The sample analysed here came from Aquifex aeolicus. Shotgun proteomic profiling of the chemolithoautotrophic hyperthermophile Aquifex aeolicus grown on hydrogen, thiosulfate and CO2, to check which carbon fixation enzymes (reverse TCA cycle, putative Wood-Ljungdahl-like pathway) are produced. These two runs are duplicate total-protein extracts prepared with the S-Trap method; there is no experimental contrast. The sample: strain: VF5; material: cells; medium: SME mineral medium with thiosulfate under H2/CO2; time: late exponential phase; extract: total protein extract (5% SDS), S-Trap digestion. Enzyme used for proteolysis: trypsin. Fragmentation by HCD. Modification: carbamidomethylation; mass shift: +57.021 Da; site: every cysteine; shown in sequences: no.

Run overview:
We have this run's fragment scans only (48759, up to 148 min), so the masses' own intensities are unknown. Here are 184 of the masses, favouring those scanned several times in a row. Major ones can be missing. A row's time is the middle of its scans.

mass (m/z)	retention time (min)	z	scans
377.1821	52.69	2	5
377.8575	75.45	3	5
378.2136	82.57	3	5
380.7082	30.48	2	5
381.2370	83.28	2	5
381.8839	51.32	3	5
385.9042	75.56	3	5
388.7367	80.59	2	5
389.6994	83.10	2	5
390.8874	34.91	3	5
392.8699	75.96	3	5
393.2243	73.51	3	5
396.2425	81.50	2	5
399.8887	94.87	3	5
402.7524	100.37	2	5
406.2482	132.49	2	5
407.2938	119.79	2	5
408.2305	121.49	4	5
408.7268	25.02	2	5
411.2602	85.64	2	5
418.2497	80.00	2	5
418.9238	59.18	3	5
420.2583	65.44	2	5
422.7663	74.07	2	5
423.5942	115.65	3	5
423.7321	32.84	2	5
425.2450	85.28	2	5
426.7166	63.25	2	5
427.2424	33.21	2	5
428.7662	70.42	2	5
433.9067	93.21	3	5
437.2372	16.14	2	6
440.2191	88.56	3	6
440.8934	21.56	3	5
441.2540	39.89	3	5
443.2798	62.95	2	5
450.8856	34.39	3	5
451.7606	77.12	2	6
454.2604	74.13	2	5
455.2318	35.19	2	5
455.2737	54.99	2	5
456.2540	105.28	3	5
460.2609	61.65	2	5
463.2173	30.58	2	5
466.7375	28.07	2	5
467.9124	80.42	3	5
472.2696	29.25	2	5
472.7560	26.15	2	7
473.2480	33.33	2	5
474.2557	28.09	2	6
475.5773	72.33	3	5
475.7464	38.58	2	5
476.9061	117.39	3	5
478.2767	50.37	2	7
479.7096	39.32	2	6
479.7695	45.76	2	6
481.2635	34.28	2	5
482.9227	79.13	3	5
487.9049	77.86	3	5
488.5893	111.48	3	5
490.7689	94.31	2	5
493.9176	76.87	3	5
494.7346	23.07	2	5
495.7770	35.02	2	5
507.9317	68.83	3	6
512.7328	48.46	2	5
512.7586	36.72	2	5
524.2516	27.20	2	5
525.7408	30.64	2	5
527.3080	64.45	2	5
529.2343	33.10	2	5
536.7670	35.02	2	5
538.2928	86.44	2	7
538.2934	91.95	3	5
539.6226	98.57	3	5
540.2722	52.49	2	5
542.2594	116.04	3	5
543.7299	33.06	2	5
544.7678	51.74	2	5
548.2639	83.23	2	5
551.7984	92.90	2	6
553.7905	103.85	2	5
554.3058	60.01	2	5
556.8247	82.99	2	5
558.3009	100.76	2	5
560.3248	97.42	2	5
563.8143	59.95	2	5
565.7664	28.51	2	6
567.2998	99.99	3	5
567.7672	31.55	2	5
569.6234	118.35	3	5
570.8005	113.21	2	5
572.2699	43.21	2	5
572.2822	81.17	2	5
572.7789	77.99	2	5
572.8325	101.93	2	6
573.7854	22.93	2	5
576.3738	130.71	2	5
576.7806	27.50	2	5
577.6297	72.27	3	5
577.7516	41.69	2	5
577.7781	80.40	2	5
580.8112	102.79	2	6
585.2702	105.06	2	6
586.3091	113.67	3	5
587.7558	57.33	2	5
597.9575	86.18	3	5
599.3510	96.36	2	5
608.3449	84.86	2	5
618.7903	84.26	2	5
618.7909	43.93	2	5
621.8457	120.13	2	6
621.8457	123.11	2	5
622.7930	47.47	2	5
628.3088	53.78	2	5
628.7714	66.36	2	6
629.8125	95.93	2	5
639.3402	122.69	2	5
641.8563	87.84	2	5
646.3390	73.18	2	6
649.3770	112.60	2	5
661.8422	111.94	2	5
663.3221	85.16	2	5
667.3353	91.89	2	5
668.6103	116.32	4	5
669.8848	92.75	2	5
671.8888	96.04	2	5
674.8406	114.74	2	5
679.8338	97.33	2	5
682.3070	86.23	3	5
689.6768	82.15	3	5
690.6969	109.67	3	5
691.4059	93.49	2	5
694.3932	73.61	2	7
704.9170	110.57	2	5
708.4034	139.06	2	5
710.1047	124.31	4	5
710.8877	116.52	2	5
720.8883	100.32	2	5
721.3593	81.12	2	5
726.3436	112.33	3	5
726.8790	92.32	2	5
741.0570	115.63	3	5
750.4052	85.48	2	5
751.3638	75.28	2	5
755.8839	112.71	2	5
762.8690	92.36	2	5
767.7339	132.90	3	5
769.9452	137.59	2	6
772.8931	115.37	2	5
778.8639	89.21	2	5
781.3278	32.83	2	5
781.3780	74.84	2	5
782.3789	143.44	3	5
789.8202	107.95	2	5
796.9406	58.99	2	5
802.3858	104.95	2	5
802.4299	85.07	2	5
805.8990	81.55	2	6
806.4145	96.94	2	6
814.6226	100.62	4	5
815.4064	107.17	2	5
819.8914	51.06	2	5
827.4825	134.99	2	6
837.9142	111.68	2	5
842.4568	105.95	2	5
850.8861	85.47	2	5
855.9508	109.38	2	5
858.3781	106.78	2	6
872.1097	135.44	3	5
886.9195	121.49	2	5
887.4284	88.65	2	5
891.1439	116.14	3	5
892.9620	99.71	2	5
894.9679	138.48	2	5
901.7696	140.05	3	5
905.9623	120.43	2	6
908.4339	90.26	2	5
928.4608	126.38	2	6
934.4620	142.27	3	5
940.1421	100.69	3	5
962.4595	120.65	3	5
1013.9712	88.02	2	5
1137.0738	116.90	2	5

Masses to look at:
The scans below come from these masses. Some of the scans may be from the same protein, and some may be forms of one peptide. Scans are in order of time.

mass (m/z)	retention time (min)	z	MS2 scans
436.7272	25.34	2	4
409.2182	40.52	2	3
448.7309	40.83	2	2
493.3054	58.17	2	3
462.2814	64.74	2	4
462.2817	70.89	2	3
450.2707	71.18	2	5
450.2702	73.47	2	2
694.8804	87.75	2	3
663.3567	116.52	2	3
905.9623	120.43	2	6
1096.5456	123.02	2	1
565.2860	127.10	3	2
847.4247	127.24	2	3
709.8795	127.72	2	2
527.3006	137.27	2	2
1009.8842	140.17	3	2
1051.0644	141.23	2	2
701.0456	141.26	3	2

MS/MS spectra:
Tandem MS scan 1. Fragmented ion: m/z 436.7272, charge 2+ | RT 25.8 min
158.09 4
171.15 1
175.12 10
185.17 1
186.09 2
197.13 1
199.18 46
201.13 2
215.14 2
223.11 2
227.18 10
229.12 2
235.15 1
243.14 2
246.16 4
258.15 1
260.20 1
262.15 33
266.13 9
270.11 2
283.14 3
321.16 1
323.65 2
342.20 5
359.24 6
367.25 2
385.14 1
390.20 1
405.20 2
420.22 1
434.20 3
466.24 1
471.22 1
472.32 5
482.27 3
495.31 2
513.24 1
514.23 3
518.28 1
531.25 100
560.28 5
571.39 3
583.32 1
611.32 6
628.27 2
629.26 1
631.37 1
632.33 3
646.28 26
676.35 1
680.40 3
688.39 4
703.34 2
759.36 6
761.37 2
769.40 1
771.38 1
Assignments: 158.09 y1-NH3+ | 175.12 y1+ | 199.18 a2+ | 227.18 b2+ | 229.12 int ID | 262.15 y2+ | 266.13 y5++ | 270.11 int DPG | 323.65 y6++ | 342.20 b3+ | 385.14 int DPGD | 434.20 y4+ | 513.24 y5-H2O+ | 514.23 y5-NH3+ | 531.25 y5+ | 628.27 y6-H2O+ | 646.28 y6+ | 759.36 y7+
Best candidate: IIDPGDSR [0.99]
Source protein: DNA-directed RNA polymerase subunit beta' (rpoC, O67763)

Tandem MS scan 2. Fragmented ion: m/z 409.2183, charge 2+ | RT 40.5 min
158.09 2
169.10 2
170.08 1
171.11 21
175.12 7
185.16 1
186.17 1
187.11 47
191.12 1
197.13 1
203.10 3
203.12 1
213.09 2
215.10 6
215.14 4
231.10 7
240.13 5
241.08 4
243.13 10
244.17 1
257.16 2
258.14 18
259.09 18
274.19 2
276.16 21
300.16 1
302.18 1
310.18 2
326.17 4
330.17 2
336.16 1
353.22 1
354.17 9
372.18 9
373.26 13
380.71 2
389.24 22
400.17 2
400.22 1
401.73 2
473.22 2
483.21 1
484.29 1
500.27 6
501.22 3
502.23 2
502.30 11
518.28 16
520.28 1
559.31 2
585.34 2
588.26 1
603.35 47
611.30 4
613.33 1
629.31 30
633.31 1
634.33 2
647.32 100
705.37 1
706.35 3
Assignments: 171.11 b2+ | 215.14 int IE-CO | 231.10 int EE-CO | 241.08 int EE-H2O | 243.13 int IE | 258.14 y2-H2O+ | 259.09 int EE | 276.16 y2+ | 300.16 b3+ | 354.17 int IEE-H2O | 372.18 int IEE | 380.71 y6++ | 389.24 y3+ | 400.22 precursor-H2O++ | 500.27 y4-H2O+ | 501.22 int EELE | 518.28 y4+ | 629.31 y5-H2O+ | 647.32 y5+
Best candidate: GIEELEK [0.50]; else GLEELEK [0.50]
I/L variants: identical fragment masses.
Source protein: DNA-directed RNA polymerase subunit beta' (rpoC, O67763) (or a close relative)

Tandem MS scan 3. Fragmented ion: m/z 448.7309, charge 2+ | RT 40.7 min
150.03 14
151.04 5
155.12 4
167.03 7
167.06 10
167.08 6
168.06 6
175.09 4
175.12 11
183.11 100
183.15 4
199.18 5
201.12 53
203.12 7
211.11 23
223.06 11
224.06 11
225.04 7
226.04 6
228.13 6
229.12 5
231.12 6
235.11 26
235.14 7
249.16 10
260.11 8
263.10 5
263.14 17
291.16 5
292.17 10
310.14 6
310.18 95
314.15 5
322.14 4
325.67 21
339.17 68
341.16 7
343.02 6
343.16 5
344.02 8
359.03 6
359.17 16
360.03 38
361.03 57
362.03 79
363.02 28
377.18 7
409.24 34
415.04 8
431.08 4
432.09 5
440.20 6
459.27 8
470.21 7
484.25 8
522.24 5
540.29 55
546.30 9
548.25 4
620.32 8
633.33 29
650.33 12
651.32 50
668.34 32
Assignments: 201.12 a2+ | 211.11 b2-H2O+ | 229.12 b2+ | 292.17 y2-H2O+ | 310.18 y2+ | 339.17 b3-H2O+ | 359.17 int VQM | 409.24 y3+ | 470.21 b4-H2O+ | 522.24 int QMVY | 540.29 y4+ | 651.32 y5-NH3+ | 668.34 y5+
Best candidate: EVQMVYK [0.99]
Source protein: DNA-directed RNA polymerase subunit beta' (rpoC, O67763)

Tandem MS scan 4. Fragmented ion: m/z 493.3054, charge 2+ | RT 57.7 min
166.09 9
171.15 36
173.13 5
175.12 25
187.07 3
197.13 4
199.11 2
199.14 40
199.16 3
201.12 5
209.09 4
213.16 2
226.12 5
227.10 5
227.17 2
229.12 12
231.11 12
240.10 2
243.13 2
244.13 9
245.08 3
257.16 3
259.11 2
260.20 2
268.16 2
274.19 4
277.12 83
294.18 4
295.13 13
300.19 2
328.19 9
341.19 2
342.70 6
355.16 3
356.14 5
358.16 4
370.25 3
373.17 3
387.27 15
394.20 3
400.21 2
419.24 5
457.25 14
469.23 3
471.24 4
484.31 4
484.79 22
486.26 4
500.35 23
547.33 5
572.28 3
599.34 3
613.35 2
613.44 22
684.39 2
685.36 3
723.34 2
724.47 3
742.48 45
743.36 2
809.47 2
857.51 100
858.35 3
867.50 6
Assignments: 175.12 y1+ | 213.16 int LV | 226.12 b2-H2O+ | 227.10 b2-NH3+ | 227.17 int LI | 243.13 int EL | 244.13 b2+ | 245.08 int DE | 257.16 y2-NH3+ | 274.19 y2+ | 355.16 b3-H2O+ | 356.14 b3-NH3+ | 358.16 int DEL | 370.25 y3-NH3+ | 373.17 b3+ | 387.27 y3+ | 469.23 b4-NH3+ | 471.24 int DELI | 484.79 precursor-NH3++ | 486.26 b4+ | 500.35 y4+ | 599.34 b5+ | 613.44 y5+ | 724.47 y6-H2O+ | 742.48 y6+ | 857.51 y7+
Best candidate: KDELILVR [0.99]
Source protein: DNA-directed RNA polymerase subunit beta' (rpoC, O67763)

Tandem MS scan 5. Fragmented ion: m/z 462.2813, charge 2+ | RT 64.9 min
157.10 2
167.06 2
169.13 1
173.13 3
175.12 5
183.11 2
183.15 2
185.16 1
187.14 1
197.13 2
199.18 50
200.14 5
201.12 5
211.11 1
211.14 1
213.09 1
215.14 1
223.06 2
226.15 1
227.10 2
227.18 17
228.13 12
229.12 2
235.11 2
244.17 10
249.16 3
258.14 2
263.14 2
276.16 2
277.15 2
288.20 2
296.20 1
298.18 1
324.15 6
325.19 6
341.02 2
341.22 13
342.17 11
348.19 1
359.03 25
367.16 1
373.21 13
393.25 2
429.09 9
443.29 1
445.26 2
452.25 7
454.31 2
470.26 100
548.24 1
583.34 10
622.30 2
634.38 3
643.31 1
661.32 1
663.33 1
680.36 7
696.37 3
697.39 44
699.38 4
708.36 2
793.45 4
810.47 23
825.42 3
Assignments: 183.15 int LP-CO | 199.18 a2+ | 200.14 int LN-CO | 211.14 int LP | 227.10 int PE | 227.18 b2+ | 228.13 int LN | 258.14 y2-H2O+ | 276.16 y2+ | 324.15 int PPE | 325.19 int NLP | 341.22 b3+ | 373.21 y3+ | 452.25 y4-H2O+ | 454.31 b4+ | 470.26 y4+ | 583.34 y5+ | 680.36 y6-NH3+ | 697.39 y6+ | 793.45 y7-NH3+ | 810.47 y7+
Best candidate: ILNLPPEK [0.50]; else ILNIPPEK [0.50]
I/L variants: identical fragment masses.
Source protein: DNA-directed RNA polymerase subunit beta' (rpoC, O67763)

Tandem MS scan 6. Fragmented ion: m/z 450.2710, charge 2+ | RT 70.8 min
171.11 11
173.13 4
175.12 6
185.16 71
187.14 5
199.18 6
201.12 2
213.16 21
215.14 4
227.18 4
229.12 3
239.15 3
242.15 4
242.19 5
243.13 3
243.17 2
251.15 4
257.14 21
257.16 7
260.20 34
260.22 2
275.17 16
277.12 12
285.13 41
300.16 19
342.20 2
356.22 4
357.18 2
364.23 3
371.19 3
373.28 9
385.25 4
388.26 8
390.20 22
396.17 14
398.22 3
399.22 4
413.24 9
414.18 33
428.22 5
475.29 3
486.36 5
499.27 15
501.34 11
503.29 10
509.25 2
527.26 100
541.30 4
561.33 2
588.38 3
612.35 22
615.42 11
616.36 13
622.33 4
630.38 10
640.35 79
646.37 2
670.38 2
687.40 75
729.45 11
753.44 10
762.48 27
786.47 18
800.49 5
Assignments: 199.18 int II-CO | 215.14 int EI-CO | 227.18 int II | 242.19 y2-H2O+ | 243.13 int EI | 243.17 y2-NH3+ | 257.14 a2+ | 260.20 y2+ | 277.12 int FE | 285.13 b2+ | 356.22 int EII | 373.28 y3+ | 390.20 int FEI | 396.17 b3-H2O+ | 414.18 b3+ | 486.36 y4+ | 499.27 a4+ | 503.29 int FEII | 509.25 b4-H2O+ | 527.26 b4+ | 612.35 a5+ | 622.33 b5-H2O+ | 640.35 b5+ | 753.44 b6+ | 762.48 y6+
Best candidate: HFEIIIK [0.99]
Source protein: DNA-directed RNA polymerase subunit beta' (rpoC, O67763)
Probable co-eluting peptide: LVADLIQK (2+, m/z 450.28): 213.16 b2+ | 275.17 y2+ | 388.26 y3+ | 399.22 b4+ | 501.34 y4+ | 687.40 y6+ | 786.47 y7+

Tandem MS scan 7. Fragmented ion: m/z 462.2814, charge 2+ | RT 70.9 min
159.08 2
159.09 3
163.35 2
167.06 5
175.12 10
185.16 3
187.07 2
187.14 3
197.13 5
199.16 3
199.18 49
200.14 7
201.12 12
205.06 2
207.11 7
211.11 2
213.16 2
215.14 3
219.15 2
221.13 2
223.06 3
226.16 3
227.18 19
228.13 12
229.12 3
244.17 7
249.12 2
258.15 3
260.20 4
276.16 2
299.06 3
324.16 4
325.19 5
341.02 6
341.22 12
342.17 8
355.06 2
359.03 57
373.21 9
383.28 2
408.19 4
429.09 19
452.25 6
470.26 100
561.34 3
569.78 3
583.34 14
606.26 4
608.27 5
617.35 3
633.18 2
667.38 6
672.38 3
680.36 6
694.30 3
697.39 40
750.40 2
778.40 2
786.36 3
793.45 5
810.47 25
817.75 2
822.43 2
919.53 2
Assignments: 199.18 a2+ | 200.14 int LN-CO | 227.18 b2+ | 228.13 int LN | 258.15 y2-H2O+ | 276.16 y2+ | 324.16 int PPE | 325.19 int NLP | 341.22 b3+ | 373.21 y3+ | 452.25 y4-H2O+ | 470.26 y4+ | 583.34 y5+ | 680.36 y6-NH3+ | 697.39 y6+ | 793.45 y7-NH3+ | 810.47 y7+
Best candidate: ILNLPPEK [0.50]; else ILNIPPEK [0.50]
I/L variants: identical fragment masses.
Source protein: DNA-directed RNA polymerase subunit beta' (rpoC, O67763)

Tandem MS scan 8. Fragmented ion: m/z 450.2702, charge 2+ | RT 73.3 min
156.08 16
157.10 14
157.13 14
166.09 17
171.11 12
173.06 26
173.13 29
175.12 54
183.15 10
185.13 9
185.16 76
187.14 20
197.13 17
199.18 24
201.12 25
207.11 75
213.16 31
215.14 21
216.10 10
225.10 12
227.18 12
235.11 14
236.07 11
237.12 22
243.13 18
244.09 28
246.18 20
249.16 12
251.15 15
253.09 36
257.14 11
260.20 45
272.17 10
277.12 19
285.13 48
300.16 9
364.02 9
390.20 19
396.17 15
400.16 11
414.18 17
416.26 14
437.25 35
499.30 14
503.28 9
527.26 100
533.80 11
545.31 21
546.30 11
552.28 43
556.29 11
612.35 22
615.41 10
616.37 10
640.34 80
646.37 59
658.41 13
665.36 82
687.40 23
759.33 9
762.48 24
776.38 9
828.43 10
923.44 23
The same precursor as scan 6, but 2 min later. Recurring here: scan 6's b2+, b3+, b4+, b5+, y2+ and y6+.
Assignments: 257.14 a2+ | 260.20 y2+ | 285.13 b2+ | 390.20 int FEI | 396.17 b3-H2O+ | 414.18 b3+ | 503.28 int FEII | 527.26 b4+ | 612.35 a5+ | 615.41 y5+ | 640.34 b5+ | 762.48 y6+
Best candidate: HFEIIIK [0.99]
Source protein: DNA-directed RNA polymerase subunit beta' (rpoC, O67763)
Probable co-eluting peptide: AYLDYVR (2+, m/z 450.23): 175.12 y1+ | 235.11 b2+ | 437.25 y3+ | 552.28 y4+ | 665.36 y5+ | 828.43 y6+

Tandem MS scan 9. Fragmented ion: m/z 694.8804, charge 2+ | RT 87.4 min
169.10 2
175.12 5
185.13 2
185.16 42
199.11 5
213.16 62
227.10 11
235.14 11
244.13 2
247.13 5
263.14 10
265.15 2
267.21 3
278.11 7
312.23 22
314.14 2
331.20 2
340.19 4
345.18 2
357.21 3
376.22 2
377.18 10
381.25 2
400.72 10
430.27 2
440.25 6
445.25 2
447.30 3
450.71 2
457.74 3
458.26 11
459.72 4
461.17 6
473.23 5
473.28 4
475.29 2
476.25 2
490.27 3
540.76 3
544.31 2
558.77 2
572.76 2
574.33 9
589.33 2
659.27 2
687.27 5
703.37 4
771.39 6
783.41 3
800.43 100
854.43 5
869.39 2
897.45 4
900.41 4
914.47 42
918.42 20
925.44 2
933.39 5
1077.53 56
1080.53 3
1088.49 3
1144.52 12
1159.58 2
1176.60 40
Assignments: 175.12 y1+ | 185.16 a2+ | 199.11 int PE-CO | 213.16 b2+ | 227.10 int PE | 235.14 int VY-CO | 263.14 int VY | 278.11 int YN | 312.23 b3+ | 376.22 int IVY | 377.18 int VYN | 400.72 y7++ | 447.30 a4+ | 457.74 y8++ | 473.28 y4+ | 475.29 b4+ | 490.27 int IVYN | 574.33 y5+ | 589.33 b5+ | 703.37 y6+ | 800.43 y7+ | 897.45 y8-NH3+ | 914.47 y8+ | 1077.53 y9+ | 1159.58 y10-NH3+ | 1176.60 y10+
Best candidate: VIVYNPETGLQR [0.99]
Source protein: DNA-directed RNA polymerase subunit beta' (rpoC, O67763)
Probable co-eluting peptide: KDITPTDM(+15.99)PELD (2+, m/z 695.82): 244.13 b2+ | 247.13 y2+ | 357.21 b3+ | 458.26 b4+ | 473.23 y4+ | 771.39 b7+ | 918.42 b8+ | 933.39 y8+ | 1144.52 b10+

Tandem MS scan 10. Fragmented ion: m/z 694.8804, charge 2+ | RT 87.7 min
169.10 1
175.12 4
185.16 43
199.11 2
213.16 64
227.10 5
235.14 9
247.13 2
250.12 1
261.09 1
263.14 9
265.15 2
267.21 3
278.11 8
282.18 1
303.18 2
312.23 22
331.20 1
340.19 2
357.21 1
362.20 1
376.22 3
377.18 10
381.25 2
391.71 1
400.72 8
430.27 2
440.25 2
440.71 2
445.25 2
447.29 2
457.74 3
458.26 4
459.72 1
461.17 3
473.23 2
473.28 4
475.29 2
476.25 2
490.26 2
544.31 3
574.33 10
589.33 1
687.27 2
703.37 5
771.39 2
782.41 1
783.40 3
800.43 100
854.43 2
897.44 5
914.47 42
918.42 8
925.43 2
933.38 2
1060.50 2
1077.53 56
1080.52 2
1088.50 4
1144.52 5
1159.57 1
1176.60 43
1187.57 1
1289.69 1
The same precursor as scan 9 and at about the same time. Recurring here: scan 9's y5+, y6+, y7+, y7++, y8+, y8++, y9+ and y10+.
Assignments: 175.12 y1+ | 185.16 a2+ | 199.11 int PE-CO | 213.16 b2+ | 227.10 int PE | 235.14 int VY-CO | 250.12 int YN-CO | 263.14 int VY | 278.11 int YN | 303.18 y2+ | 312.23 b3+ | 376.22 int IVY | 377.18 int VYN | 391.71 y7-H2O++ | 400.72 y7++ | 447.29 a4+ | 457.74 y8++ | 473.28 y4+ | 475.29 b4+ | 574.33 y5+ | 589.33 b5+ | 703.37 y6+ | 782.41 y7-H2O+ | 783.40 y7-NH3+ | 800.43 y7+ | 897.44 y8-NH3+ | 914.47 y8+ | 1060.50 y9-NH3+ | 1077.53 y9+ | 1159.57 y10-NH3+ | 1176.60 y10+ | 1289.69 y11+
Best candidate: VIVYNPETGLQR [0.99]
Source protein: DNA-directed RNA polymerase subunit beta' (rpoC, O67763)
Probable co-eluting peptide: KDITPTDM(+15.99)PELD (2+, m/z 695.82): 247.13 y2+ | 357.21 b3+ | 458.26 b4+ | 473.23 y4+ | 771.39 b7+ | 918.42 b8+ | 933.38 y8+ | 1144.52 b10+

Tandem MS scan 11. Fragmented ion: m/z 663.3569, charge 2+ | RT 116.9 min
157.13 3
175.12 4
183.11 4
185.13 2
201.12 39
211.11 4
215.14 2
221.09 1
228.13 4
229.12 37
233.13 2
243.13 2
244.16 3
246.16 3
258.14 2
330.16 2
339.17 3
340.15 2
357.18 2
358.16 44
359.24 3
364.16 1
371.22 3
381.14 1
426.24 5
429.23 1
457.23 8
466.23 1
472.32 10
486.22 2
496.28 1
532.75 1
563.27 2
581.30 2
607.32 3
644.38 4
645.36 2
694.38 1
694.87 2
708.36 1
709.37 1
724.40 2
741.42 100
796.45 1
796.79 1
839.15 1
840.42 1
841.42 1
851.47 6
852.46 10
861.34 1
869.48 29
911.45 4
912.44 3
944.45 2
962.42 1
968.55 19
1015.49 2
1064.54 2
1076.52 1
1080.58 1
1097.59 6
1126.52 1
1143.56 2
Assignments: 157.13 int LA-CO | 175.12 y1+ | 185.13 int LA | 201.12 a2+ | 211.11 b2-H2O+ | 215.14 int LE-CO | 228.13 int VQ | 229.12 b2+ | 243.13 int LE | 246.16 y2+ | 330.16 a3+ | 339.17 int EVQ-H2O | 340.15 b3-H2O+ | 357.18 int EVQ | 358.16 b3+ | 359.24 y3+ | 371.22 y7++ | 426.24 y8-H2O++ | 429.23 a4+ | 457.23 b4+ | 472.32 y4+ | 496.28 int PGDIL | 644.38 y6+ | 724.40 y7-NH3+ | 741.42 y7+ | 851.47 y8-H2O+ | 852.46 y8-NH3+ | 869.48 y8+ | 968.55 y9+ | 1097.59 y10+
Best candidate: DLEVQPGDILAR [0.99]
Source protein: DNA-directed RNA polymerase subunit beta' (rpoC, O67763)

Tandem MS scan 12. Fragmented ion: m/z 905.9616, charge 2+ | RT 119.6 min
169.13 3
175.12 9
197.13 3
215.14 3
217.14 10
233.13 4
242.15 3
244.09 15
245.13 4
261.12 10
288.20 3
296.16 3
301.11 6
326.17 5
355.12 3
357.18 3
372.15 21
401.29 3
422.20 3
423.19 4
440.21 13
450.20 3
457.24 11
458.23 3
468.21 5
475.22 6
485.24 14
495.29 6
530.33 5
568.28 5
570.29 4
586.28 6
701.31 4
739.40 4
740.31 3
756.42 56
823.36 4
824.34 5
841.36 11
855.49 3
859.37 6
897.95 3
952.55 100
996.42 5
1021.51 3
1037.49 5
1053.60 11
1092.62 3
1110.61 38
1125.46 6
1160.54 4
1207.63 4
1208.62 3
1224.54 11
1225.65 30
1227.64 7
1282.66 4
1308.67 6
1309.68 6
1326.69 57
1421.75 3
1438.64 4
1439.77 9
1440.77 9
Assignments: 169.13 int PV-CO | 175.12 y1+ | 197.13 int PV | 215.14 int LT | 242.15 int QL | 244.09 b3+ | 288.20 y2+ | 301.11 int GDQ | 326.17 int VPE | 355.12 b4-NH3+ | 357.18 int DQL | 372.15 b4+ | 401.29 y3+ | 457.24 a5+ | 468.21 b5-NH3+ | 485.24 b5+ | 530.33 y4+ | 568.28 b6-H2O+ | 586.28 b6+ | 701.31 b7+ | 739.40 y6-NH3+ | 756.42 y6+ | 841.36 b9-H2O+ | 855.49 y7+ | 859.37 b9+ | 952.55 y8+ | 1037.49 b11-H2O+ | 1053.60 y9+ | 1110.61 y10+ | 1207.63 y11-H2O+ | 1208.62 y11-NH3+ | 1225.65 y11+ | 1308.67 y12-H2O+ | 1309.68 y12-H2O+ isotope | 1326.69 y12+ | 1421.75 y13-H2O+ | 1439.77 y13+ | 1440.77 y13+ isotope
Best candidate: AGDQLTDGTPVPEEILR [0.99]
Source protein: DNA-directed RNA polymerase subunit beta' (rpoC, O67763)

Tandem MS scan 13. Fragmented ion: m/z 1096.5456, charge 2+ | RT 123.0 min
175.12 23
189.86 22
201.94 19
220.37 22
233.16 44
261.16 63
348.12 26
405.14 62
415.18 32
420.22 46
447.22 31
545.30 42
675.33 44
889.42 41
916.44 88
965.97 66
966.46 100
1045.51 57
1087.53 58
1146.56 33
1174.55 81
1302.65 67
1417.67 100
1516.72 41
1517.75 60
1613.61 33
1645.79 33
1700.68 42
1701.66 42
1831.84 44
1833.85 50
Assignments: 175.12 y1+ | 233.16 a2+ | 261.16 b2+ | 545.30 y4+ | 675.33 b6+ | 889.42 b8+ | 916.44 y15++ | 965.97 y16++ | 966.46 y16++ isotope | 1045.51 y8+ | 1087.53 precursor-NH3++ | 1146.56 b10+ | 1174.55 y9+ | 1302.65 y10+ | 1417.67 y11+ | 1516.72 y12+ | 1517.75 b13+ | 1645.79 y13+ | 1831.84 y15+
Best candidate: FLVGEEVDKEELEEEIQR isolated at M+1 [0.99]
Source protein: DNA-directed RNA polymerase subunit beta' (rpoC, O67763)

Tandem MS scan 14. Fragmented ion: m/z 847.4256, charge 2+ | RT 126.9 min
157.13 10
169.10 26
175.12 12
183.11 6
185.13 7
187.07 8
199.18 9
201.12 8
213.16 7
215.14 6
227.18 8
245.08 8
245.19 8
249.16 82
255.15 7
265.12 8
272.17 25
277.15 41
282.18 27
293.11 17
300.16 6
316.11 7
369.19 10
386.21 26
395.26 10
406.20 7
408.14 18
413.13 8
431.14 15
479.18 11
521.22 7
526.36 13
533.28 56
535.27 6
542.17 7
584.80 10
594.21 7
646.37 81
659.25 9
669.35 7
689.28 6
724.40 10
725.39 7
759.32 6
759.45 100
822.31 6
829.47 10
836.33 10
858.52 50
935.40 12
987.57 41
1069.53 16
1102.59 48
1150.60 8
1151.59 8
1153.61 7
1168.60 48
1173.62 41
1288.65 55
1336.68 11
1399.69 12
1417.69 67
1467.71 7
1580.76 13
Assignments: 175.12 y1+ | 187.07 int DA | 199.18 int II-CO | 213.16 int VI | 227.18 int II | 245.08 int ED | 249.16 a2+ | 255.15 y2-NH3+ | 265.12 int YE-CO | 272.17 y2+ | 277.15 b2+ | 293.11 int YE | 316.11 int EDA | 369.19 y3-NH3+ | 386.21 y3+ | 406.20 b3+ | 408.14 int YED | 431.14 int EDAD | 479.18 int YEDA | 521.22 b4+ | 533.28 y4+ | 646.37 y5+ | 689.28 b6-H2O+ | 759.45 y6+ | 836.33 b7+ | 858.52 y7+ | 935.40 b8+ | 987.57 y8+ | 1102.59 y9+ | 1173.62 y10+ | 1288.65 y11+ | 1399.69 y12-H2O+ | 1417.69 y12+ | 1580.76 y13+
Best candidate: IYEDADEVIIFNPR [0.99]
Source protein: DNA-directed RNA polymerase subunit beta' (rpoC, O67763)

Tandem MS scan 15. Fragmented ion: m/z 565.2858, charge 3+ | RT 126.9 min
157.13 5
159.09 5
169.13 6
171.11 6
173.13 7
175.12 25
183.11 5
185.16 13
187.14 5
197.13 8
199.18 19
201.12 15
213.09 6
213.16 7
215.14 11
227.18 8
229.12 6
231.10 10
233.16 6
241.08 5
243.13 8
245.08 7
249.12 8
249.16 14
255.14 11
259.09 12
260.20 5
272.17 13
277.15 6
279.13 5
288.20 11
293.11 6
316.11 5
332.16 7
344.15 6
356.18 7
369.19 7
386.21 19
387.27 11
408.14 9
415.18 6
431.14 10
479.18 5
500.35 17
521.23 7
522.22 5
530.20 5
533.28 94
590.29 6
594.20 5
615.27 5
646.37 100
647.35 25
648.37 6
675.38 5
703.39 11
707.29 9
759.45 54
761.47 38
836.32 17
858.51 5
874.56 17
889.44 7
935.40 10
The same neutral mass as scan 14, at another charge and at about the same time. Recurring here: that scan's b8+, y1+, y2+, y3+, y4+, y5+, y6+ and y7+.
Assignments: 175.12 y1+ | 185.16 int VI-CO | 199.18 int II-CO | 201.12 int EV-CO | 213.16 int VI | 227.18 int II | 229.12 int EV | 245.08 int ED | 249.16 a2+ | 255.14 y2-NH3+ | 272.17 y2+ | 277.15 b2+ | 293.11 int YE | 316.11 int EDA | 344.15 int DEV | 369.19 y3-NH3+ | 386.21 y3+ | 408.14 int YED | 415.18 int ADEV | 431.14 int EDAD | 479.18 int YEDA | 521.23 b4+ | 533.28 y4+ | 646.37 y5+ | 707.29 b6+ | 759.45 y6+ | 836.32 b7+ | 858.51 y7+ | 935.40 b8+
Best candidate: IYEDADEVIIFNPR [0.99]
Source protein: DNA-directed RNA polymerase subunit beta' (rpoC, O67763)

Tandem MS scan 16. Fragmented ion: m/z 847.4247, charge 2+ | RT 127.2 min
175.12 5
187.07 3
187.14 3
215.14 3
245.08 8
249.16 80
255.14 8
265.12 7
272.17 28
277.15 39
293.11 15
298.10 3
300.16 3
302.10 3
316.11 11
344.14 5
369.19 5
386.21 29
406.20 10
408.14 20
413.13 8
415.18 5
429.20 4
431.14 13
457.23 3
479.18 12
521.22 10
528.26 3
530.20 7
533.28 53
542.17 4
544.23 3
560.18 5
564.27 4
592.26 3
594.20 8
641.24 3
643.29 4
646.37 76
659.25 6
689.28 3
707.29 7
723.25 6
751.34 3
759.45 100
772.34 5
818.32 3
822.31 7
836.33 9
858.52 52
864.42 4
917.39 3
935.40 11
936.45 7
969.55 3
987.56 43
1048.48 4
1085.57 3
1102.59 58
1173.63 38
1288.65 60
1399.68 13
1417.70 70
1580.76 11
The same neutral mass as scan 15, in a different charge state and at about the same time. Recurring here: that scan's b8+, y1+, y2+, y3+, y4+, y5+, y6+ and y7+.
Assignments: 175.12 y1+ | 187.07 int DA | 245.08 int ED | 249.16 a2+ | 255.14 y2-NH3+ | 265.12 int YE-CO | 272.17 y2+ | 277.15 b2+ | 293.11 int YE | 298.10 int EDA-H2O | 302.10 int DAD | 316.11 int EDA | 344.14 int DEV | 369.19 y3-NH3+ | 386.21 y3+ | 406.20 b3+ | 408.14 int YED | 415.18 int ADEV | 431.14 int EDAD | 457.23 int DEVI | 479.18 int YEDA | 521.22 b4+ | 533.28 y4+ | 564.27 a5+ | 592.26 b5+ | 646.37 y5+ | 689.28 b6-H2O+ | 707.29 b6+ | 759.45 y6+ | 818.32 b7-H2O+ | 836.33 b7+ | 858.52 y7+ | 917.39 b8-H2O+ | 935.40 b8+ | 969.55 y8-H2O+ | 987.56 y8+ | 1048.48 b9+ | 1102.59 y9+ | 1173.63 y10+ | 1288.65 y11+ | 1399.68 y12-H2O+ | 1417.70 y12+ | 1580.76 y13+
Best candidate: IYEDADEVIIFNPR [0.99]
Source protein: DNA-directed RNA polymerase subunit beta' (rpoC, O67763)

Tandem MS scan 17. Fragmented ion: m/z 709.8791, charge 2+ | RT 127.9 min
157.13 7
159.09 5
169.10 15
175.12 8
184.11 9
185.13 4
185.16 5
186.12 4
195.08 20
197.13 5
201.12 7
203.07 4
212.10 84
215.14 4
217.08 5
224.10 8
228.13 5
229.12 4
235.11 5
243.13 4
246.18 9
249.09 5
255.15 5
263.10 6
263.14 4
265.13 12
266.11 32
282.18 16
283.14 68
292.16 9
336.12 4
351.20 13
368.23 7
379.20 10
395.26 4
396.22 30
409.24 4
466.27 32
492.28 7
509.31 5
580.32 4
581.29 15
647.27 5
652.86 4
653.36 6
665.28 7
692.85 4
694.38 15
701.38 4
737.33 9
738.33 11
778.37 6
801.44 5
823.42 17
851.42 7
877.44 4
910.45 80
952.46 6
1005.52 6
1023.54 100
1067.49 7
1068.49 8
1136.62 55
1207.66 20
Assignments: 157.13 int AI-CO | 169.10 int PA | 184.11 a2+ | 185.13 int AI | 195.08 b2-NH3+ | 201.12 int LS | 212.10 b2+ | 215.14 int EI-CO | 217.08 int SE | 229.12 int ID | 243.13 int EI | 246.18 y2+ | 255.15 a3+ | 263.14 int YV | 265.13 b3-H2O+ | 266.11 b3-NH3+ | 282.18 int PAI | 283.14 b3+ | 336.12 int DGY | 368.23 a4+ | 379.20 b4-NH3+ | 395.26 int PAIL | 396.22 b4+ | 409.24 y3+ | 466.27 y4+ | 492.28 b5-NH3+ | 509.31 b5+ | 581.29 y5+ | 652.86 y12++ | 653.36 y12++ isotope | 694.38 y6+ | 823.42 y7+ | 910.45 y8+ | 1005.52 y9-H2O+ | 1023.54 y9+ | 1136.62 y10+ | 1207.66 y11+
Best candidate: NPAILSEIDGYVK [0.99]
Source protein: DNA-directed RNA polymerase subunit beta' (rpoC, O67763)

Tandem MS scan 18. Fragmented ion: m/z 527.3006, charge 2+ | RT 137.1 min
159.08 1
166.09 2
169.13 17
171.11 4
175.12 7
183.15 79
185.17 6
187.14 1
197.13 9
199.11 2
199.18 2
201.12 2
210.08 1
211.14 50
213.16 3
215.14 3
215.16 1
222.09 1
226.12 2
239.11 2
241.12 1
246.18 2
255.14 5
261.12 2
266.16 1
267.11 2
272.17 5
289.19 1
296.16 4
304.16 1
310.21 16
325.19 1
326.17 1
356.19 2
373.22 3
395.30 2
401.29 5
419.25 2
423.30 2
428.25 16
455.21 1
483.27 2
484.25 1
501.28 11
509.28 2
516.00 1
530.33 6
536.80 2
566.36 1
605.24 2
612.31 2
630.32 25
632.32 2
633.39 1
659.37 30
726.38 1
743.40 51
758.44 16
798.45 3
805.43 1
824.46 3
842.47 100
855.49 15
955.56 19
Against scan 12, this peptide measures about 757.32 Da lighter. The peaks in common include that scan's y1+, y3+, y4+ and y7+.
Assignments: 171.11 a2+ | 175.12 y1+ | 199.11 b2+ | 401.29 y3+ | 419.25 y7-H2O++ | 428.25 y7++ | 530.33 y4+ | 659.37 y5+ | 855.49 y7+
Best candidate: TPVPEEILR [0.60]; else TPPVEEILR [0.35]
These differ by one swap of neighbours.
Source protein: DNA-directed RNA polymerase subunit beta' (rpoC, O67763), if the peptide is right

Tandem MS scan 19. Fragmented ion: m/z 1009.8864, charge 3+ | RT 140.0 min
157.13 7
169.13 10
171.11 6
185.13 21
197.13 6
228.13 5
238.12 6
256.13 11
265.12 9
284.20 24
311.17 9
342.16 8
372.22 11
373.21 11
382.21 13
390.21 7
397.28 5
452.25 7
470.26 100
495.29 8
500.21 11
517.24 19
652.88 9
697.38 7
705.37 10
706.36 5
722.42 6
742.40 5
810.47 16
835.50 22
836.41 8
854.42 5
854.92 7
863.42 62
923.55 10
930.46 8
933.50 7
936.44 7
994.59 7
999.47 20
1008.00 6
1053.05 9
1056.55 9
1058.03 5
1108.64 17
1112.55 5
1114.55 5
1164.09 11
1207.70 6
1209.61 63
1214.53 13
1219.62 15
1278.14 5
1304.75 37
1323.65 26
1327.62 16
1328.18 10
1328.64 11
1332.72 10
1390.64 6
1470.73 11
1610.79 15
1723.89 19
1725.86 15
Assignments: 157.13 a2+ | 169.13 int PV-CO | 171.11 int AV | 185.13 b2+ | 197.13 int PV | 228.13 int LN | 284.20 b3+ | 311.17 int PVN | 373.21 y3+ | 382.21 int PVNA | 397.28 b4+ | 452.25 y4-H2O+ | 470.26 y4+ | 495.29 int PVNAI | 652.88 y12++ | 697.38 y6+ | 742.40 b7+ | 810.47 y7+ | 923.55 y8+ | 994.59 y9+ | 1053.05 b19++ | 1056.55 b10+ | 1108.64 y10+ | 1207.70 y11+ | 1219.62 b11+ | 1304.75 y12+ | 1332.72 b12+ | 1610.79 b14+ | 1723.89 b15+
Best candidate: IAVITEDGKEYIYDLPVNAILNIPPEK [0.90]
Source protein: DNA-directed RNA polymerase subunit beta' (rpoC, O67763)
Probable co-eluting peptide: EYPGTFNPIYMMAISGAR (2+, m/z 1009.48): 390.21 y4+ | 705.37 y7+ | 836.41 y8+ | 999.47 y9+ | 1112.55 y10+ | 1209.61 y11+ | 1323.65 y12+ | 1470.73 y13+

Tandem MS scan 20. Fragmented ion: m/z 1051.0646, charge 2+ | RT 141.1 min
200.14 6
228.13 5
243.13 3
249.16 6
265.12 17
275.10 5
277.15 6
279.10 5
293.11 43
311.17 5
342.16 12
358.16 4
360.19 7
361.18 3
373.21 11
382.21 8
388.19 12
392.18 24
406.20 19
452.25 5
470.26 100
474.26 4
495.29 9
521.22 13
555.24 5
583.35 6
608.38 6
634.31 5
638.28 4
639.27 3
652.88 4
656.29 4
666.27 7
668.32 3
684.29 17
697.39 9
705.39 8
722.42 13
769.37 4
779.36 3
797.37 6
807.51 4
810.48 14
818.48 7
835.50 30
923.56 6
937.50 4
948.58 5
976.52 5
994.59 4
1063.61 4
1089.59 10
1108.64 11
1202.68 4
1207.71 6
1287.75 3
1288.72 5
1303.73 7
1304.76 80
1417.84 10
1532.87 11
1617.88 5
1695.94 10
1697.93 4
Against scan 19, the neutral mass is about 926.52 Da lighter. Shared peaks include that scan's y6+, y7+, y8+, y9+, y10+, y11+, y12+ and y12++. Shifted by that mass: that scan's b12+ to 406.20 (b3+ here), b15+ to 797.37 (b6+ here).
Assignments: 200.14 int LN-CO | 228.13 int LN | 249.16 int YI-CO | 265.12 a2+ | 275.10 b2-H2O+ | 277.15 int YI | 279.10 int YD | 293.11 b2+ | 311.17 int PVN | 373.21 y3+ | 382.21 int PVNA | 388.19 b3-H2O+ | 392.18 int IYD | 406.20 b3+ | 452.25 y4-H2O+ | 470.26 y4+ | 495.29 int PVNAI | 555.24 int YIYD | 583.35 y5+ | 608.38 int PVNAIL | 652.88 y12++ | 656.29 a5+ | 684.29 b5+ | 697.39 y6+ | 769.37 a6+ | 779.36 b6-H2O+ | 797.37 b6+ | 810.48 y7+ | 923.56 y8+ | 994.59 y9+ | 1108.64 y10+ | 1207.71 y11+ | 1304.76 y12+ | 1417.84 y13+ | 1532.87 y14+ | 1695.94 y15+
Best candidate: EYIYDLPVNAILNIPPEK [0.99]
Source protein: DNA-directed RNA polymerase subunit beta' (rpoC, O67763)

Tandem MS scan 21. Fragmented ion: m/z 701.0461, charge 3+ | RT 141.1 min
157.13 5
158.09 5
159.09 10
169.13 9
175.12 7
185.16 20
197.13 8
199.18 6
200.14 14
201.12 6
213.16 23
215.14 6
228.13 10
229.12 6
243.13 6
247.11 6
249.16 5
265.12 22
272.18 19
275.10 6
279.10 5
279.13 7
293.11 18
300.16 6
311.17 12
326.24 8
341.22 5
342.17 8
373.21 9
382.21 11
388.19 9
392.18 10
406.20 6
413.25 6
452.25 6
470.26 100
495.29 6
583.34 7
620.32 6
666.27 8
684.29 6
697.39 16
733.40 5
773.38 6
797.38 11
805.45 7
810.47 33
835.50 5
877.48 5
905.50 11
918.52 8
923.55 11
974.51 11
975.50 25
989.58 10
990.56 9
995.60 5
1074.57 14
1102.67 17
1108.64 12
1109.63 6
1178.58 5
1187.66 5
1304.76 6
Same neutral mass as scan 20, at another charge and at about the same time. The peaks in common include scan 20's y3+, y4+, y5+, y6+, y7+, y8+, y10+ and y12+.
Assignments: 169.13 int PV-CO | 197.13 int PV | 200.14 int LN-CO | 201.12 int DL-CO | 228.13 int LN | 229.12 int DL | 265.12 a2+ | 275.10 b2-H2O+ | 279.10 int YD | 293.11 b2+ | 311.17 int PVN | 341.22 int ILN | 373.21 y3+ | 382.21 int PVNA | 388.19 b3-H2O+ | 406.20 b3+ | 452.25 y4-H2O+ | 470.26 y4+ | 495.29 int PVNAI | 583.34 y5+ | 666.27 b5-H2O+ | 684.29 b5+ | 697.39 y6+ | 797.38 b6+ | 810.47 y7+ | 923.55 y8+ | 1108.64 y10+ | 1178.58 b10+ | 1304.76 y12+
Best candidate: EYIYDLPVNAILNIPPEK [0.99]
Source protein: DNA-directed RNA polymerase subunit beta' (rpoC, O67763)

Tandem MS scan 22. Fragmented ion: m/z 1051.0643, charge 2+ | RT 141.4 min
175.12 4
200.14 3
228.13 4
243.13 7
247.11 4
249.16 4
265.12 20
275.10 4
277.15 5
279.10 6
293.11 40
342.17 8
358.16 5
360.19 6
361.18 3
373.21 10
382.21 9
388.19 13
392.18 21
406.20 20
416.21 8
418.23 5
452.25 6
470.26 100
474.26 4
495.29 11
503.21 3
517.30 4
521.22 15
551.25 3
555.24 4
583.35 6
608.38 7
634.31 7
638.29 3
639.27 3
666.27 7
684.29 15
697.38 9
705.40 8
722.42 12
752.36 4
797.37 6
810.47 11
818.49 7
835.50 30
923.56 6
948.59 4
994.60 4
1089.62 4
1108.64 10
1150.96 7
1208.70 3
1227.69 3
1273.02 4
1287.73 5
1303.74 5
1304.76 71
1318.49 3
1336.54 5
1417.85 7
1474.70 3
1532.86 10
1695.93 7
The same precursor as scan 20 and at about the same time. Recurring here: that scan's y7+, y8+, y9+, y10+, y12+, y13+, y14+ and y15+.
Assignments: 200.14 int LN-CO | 228.13 int LN | 249.16 int YI-CO | 265.12 a2+ | 275.10 b2-H2O+ | 277.15 int YI | 279.10 int YD | 293.11 b2+ | 373.21 y3+ | 382.21 int PVNA | 388.19 b3-H2O+ | 392.18 int IYD | 406.20 b3+ | 452.25 y4-H2O+ | 470.26 y4+ | 495.29 int PVNAI | 551.25 b4-H2O+ | 555.24 int YIYD | 583.35 y5+ | 666.27 b5-H2O+ | 684.29 b5+ | 697.38 y6+ | 797.37 b6+ | 810.47 y7+ | 923.56 y8+ | 994.60 y9+ | 1108.64 y10+ | 1287.73 y12-NH3+ | 1304.76 y12+ | 1417.85 y13+ | 1532.86 y14+ | 1695.93 y15+
Best candidate: EYIYDLPVNAILNIPPEK [0.99]
Source protein: DNA-directed RNA polymerase subunit beta' (rpoC, O67763)

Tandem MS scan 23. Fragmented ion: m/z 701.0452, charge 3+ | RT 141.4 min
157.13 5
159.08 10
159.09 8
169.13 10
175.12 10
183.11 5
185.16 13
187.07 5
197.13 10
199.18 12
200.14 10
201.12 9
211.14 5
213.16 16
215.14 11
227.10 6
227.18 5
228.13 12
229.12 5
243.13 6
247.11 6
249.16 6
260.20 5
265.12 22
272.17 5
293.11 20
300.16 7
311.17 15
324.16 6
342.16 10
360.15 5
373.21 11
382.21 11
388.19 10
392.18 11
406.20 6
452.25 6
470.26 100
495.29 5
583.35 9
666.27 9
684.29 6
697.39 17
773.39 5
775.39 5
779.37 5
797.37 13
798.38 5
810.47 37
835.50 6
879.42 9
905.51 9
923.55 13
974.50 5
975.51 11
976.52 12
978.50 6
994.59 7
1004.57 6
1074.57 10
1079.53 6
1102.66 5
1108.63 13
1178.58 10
Same neutral mass as scan 22, in a different charge state and at about the same time. Shared peaks include scan 22's y3+, y4+, y5+, y6+, y7+, y8+, y9+ and y10+.
Assignments: 169.13 int PV-CO | 197.13 int PV | 199.18 int IL-CO | 200.14 int LN-CO | 201.12 int DL-CO | 211.14 int LP | 227.10 int PE | 227.18 int IL | 228.13 int LN | 229.12 int DL | 265.12 a2+ | 293.11 b2+ | 311.17 int PVN | 324.16 int PPE | 373.21 y3+ | 382.21 int PVNA | 388.19 b3-H2O+ | 406.20 b3+ | 452.25 y4-H2O+ | 470.26 y4+ | 495.29 int PVNAI | 583.35 y5+ | 666.27 b5-H2O+ | 684.29 b5+ | 697.39 y6+ | 779.37 b6-H2O+ | 797.37 b6+ | 810.47 y7+ | 923.55 y8+ | 994.59 y9+ | 1108.63 y10+ | 1178.58 b10+
Best candidate: EYIYDLPVNAILNIPPEK [0.99]
Source protein: DNA-directed RNA polymerase subunit beta' (rpoC, O67763)

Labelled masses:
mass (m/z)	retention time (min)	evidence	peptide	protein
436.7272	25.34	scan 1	IIDPGDSR	rpoC
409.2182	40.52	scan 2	GIEELEK (I or L uncertain)	rpoC (or a close relative)
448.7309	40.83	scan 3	EVQMVYK	rpoC
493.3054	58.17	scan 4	KDELILVR	rpoC
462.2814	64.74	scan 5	ILNLPPEK (I or L uncertain)	rpoC
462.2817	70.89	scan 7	ILNLPPEK (I or L uncertain)	rpoC
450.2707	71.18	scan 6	HFEIIIK	rpoC
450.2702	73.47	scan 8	HFEIIIK	rpoC
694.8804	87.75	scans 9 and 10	VIVYNPETGLQR	rpoC
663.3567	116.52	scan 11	DLEVQPGDILAR	rpoC
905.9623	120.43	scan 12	AGDQLTDGTPVPEEILR	rpoC
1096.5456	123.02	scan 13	FLVGEEVDKEELEEEIQR isolated at M+1	rpoC
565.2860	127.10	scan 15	IYEDADEVIIFNPR	rpoC
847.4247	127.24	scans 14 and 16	IYEDADEVIIFNPR	rpoC
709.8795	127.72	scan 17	NPAILSEIDGYVK	rpoC
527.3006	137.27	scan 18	TPVPEEILR (uncertain)	rpoC, if the peptide is right
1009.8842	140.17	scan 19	IAVITEDGKEYIYDLPVNAILNIPPEK	rpoC
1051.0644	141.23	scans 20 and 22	EYIYDLPVNAILNIPPEK	rpoC
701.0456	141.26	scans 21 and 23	EYIYDLPVNAILNIPPEK	rpoC

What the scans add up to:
- Scans 1, 2, 3, 4, 5, 6, 7, 8, 9, 10, 11, 12, 13, 14, 15, 16, 17, 19, 20, 21, 22 and 23: 14 peptides of DNA-directed RNA polymerase subunit beta' (rpoC, O67763). These scans cover residues 1190-1216, 1244-1255, 1284-1310, 1321-1328, 1360-1371, 1391-1407, 1410-1416, 1421-1427, 1437-1443 and 1451-1476 of its 1574 residues. 1 of the peptides could also come from a close relative. Scan 18 may belong here too.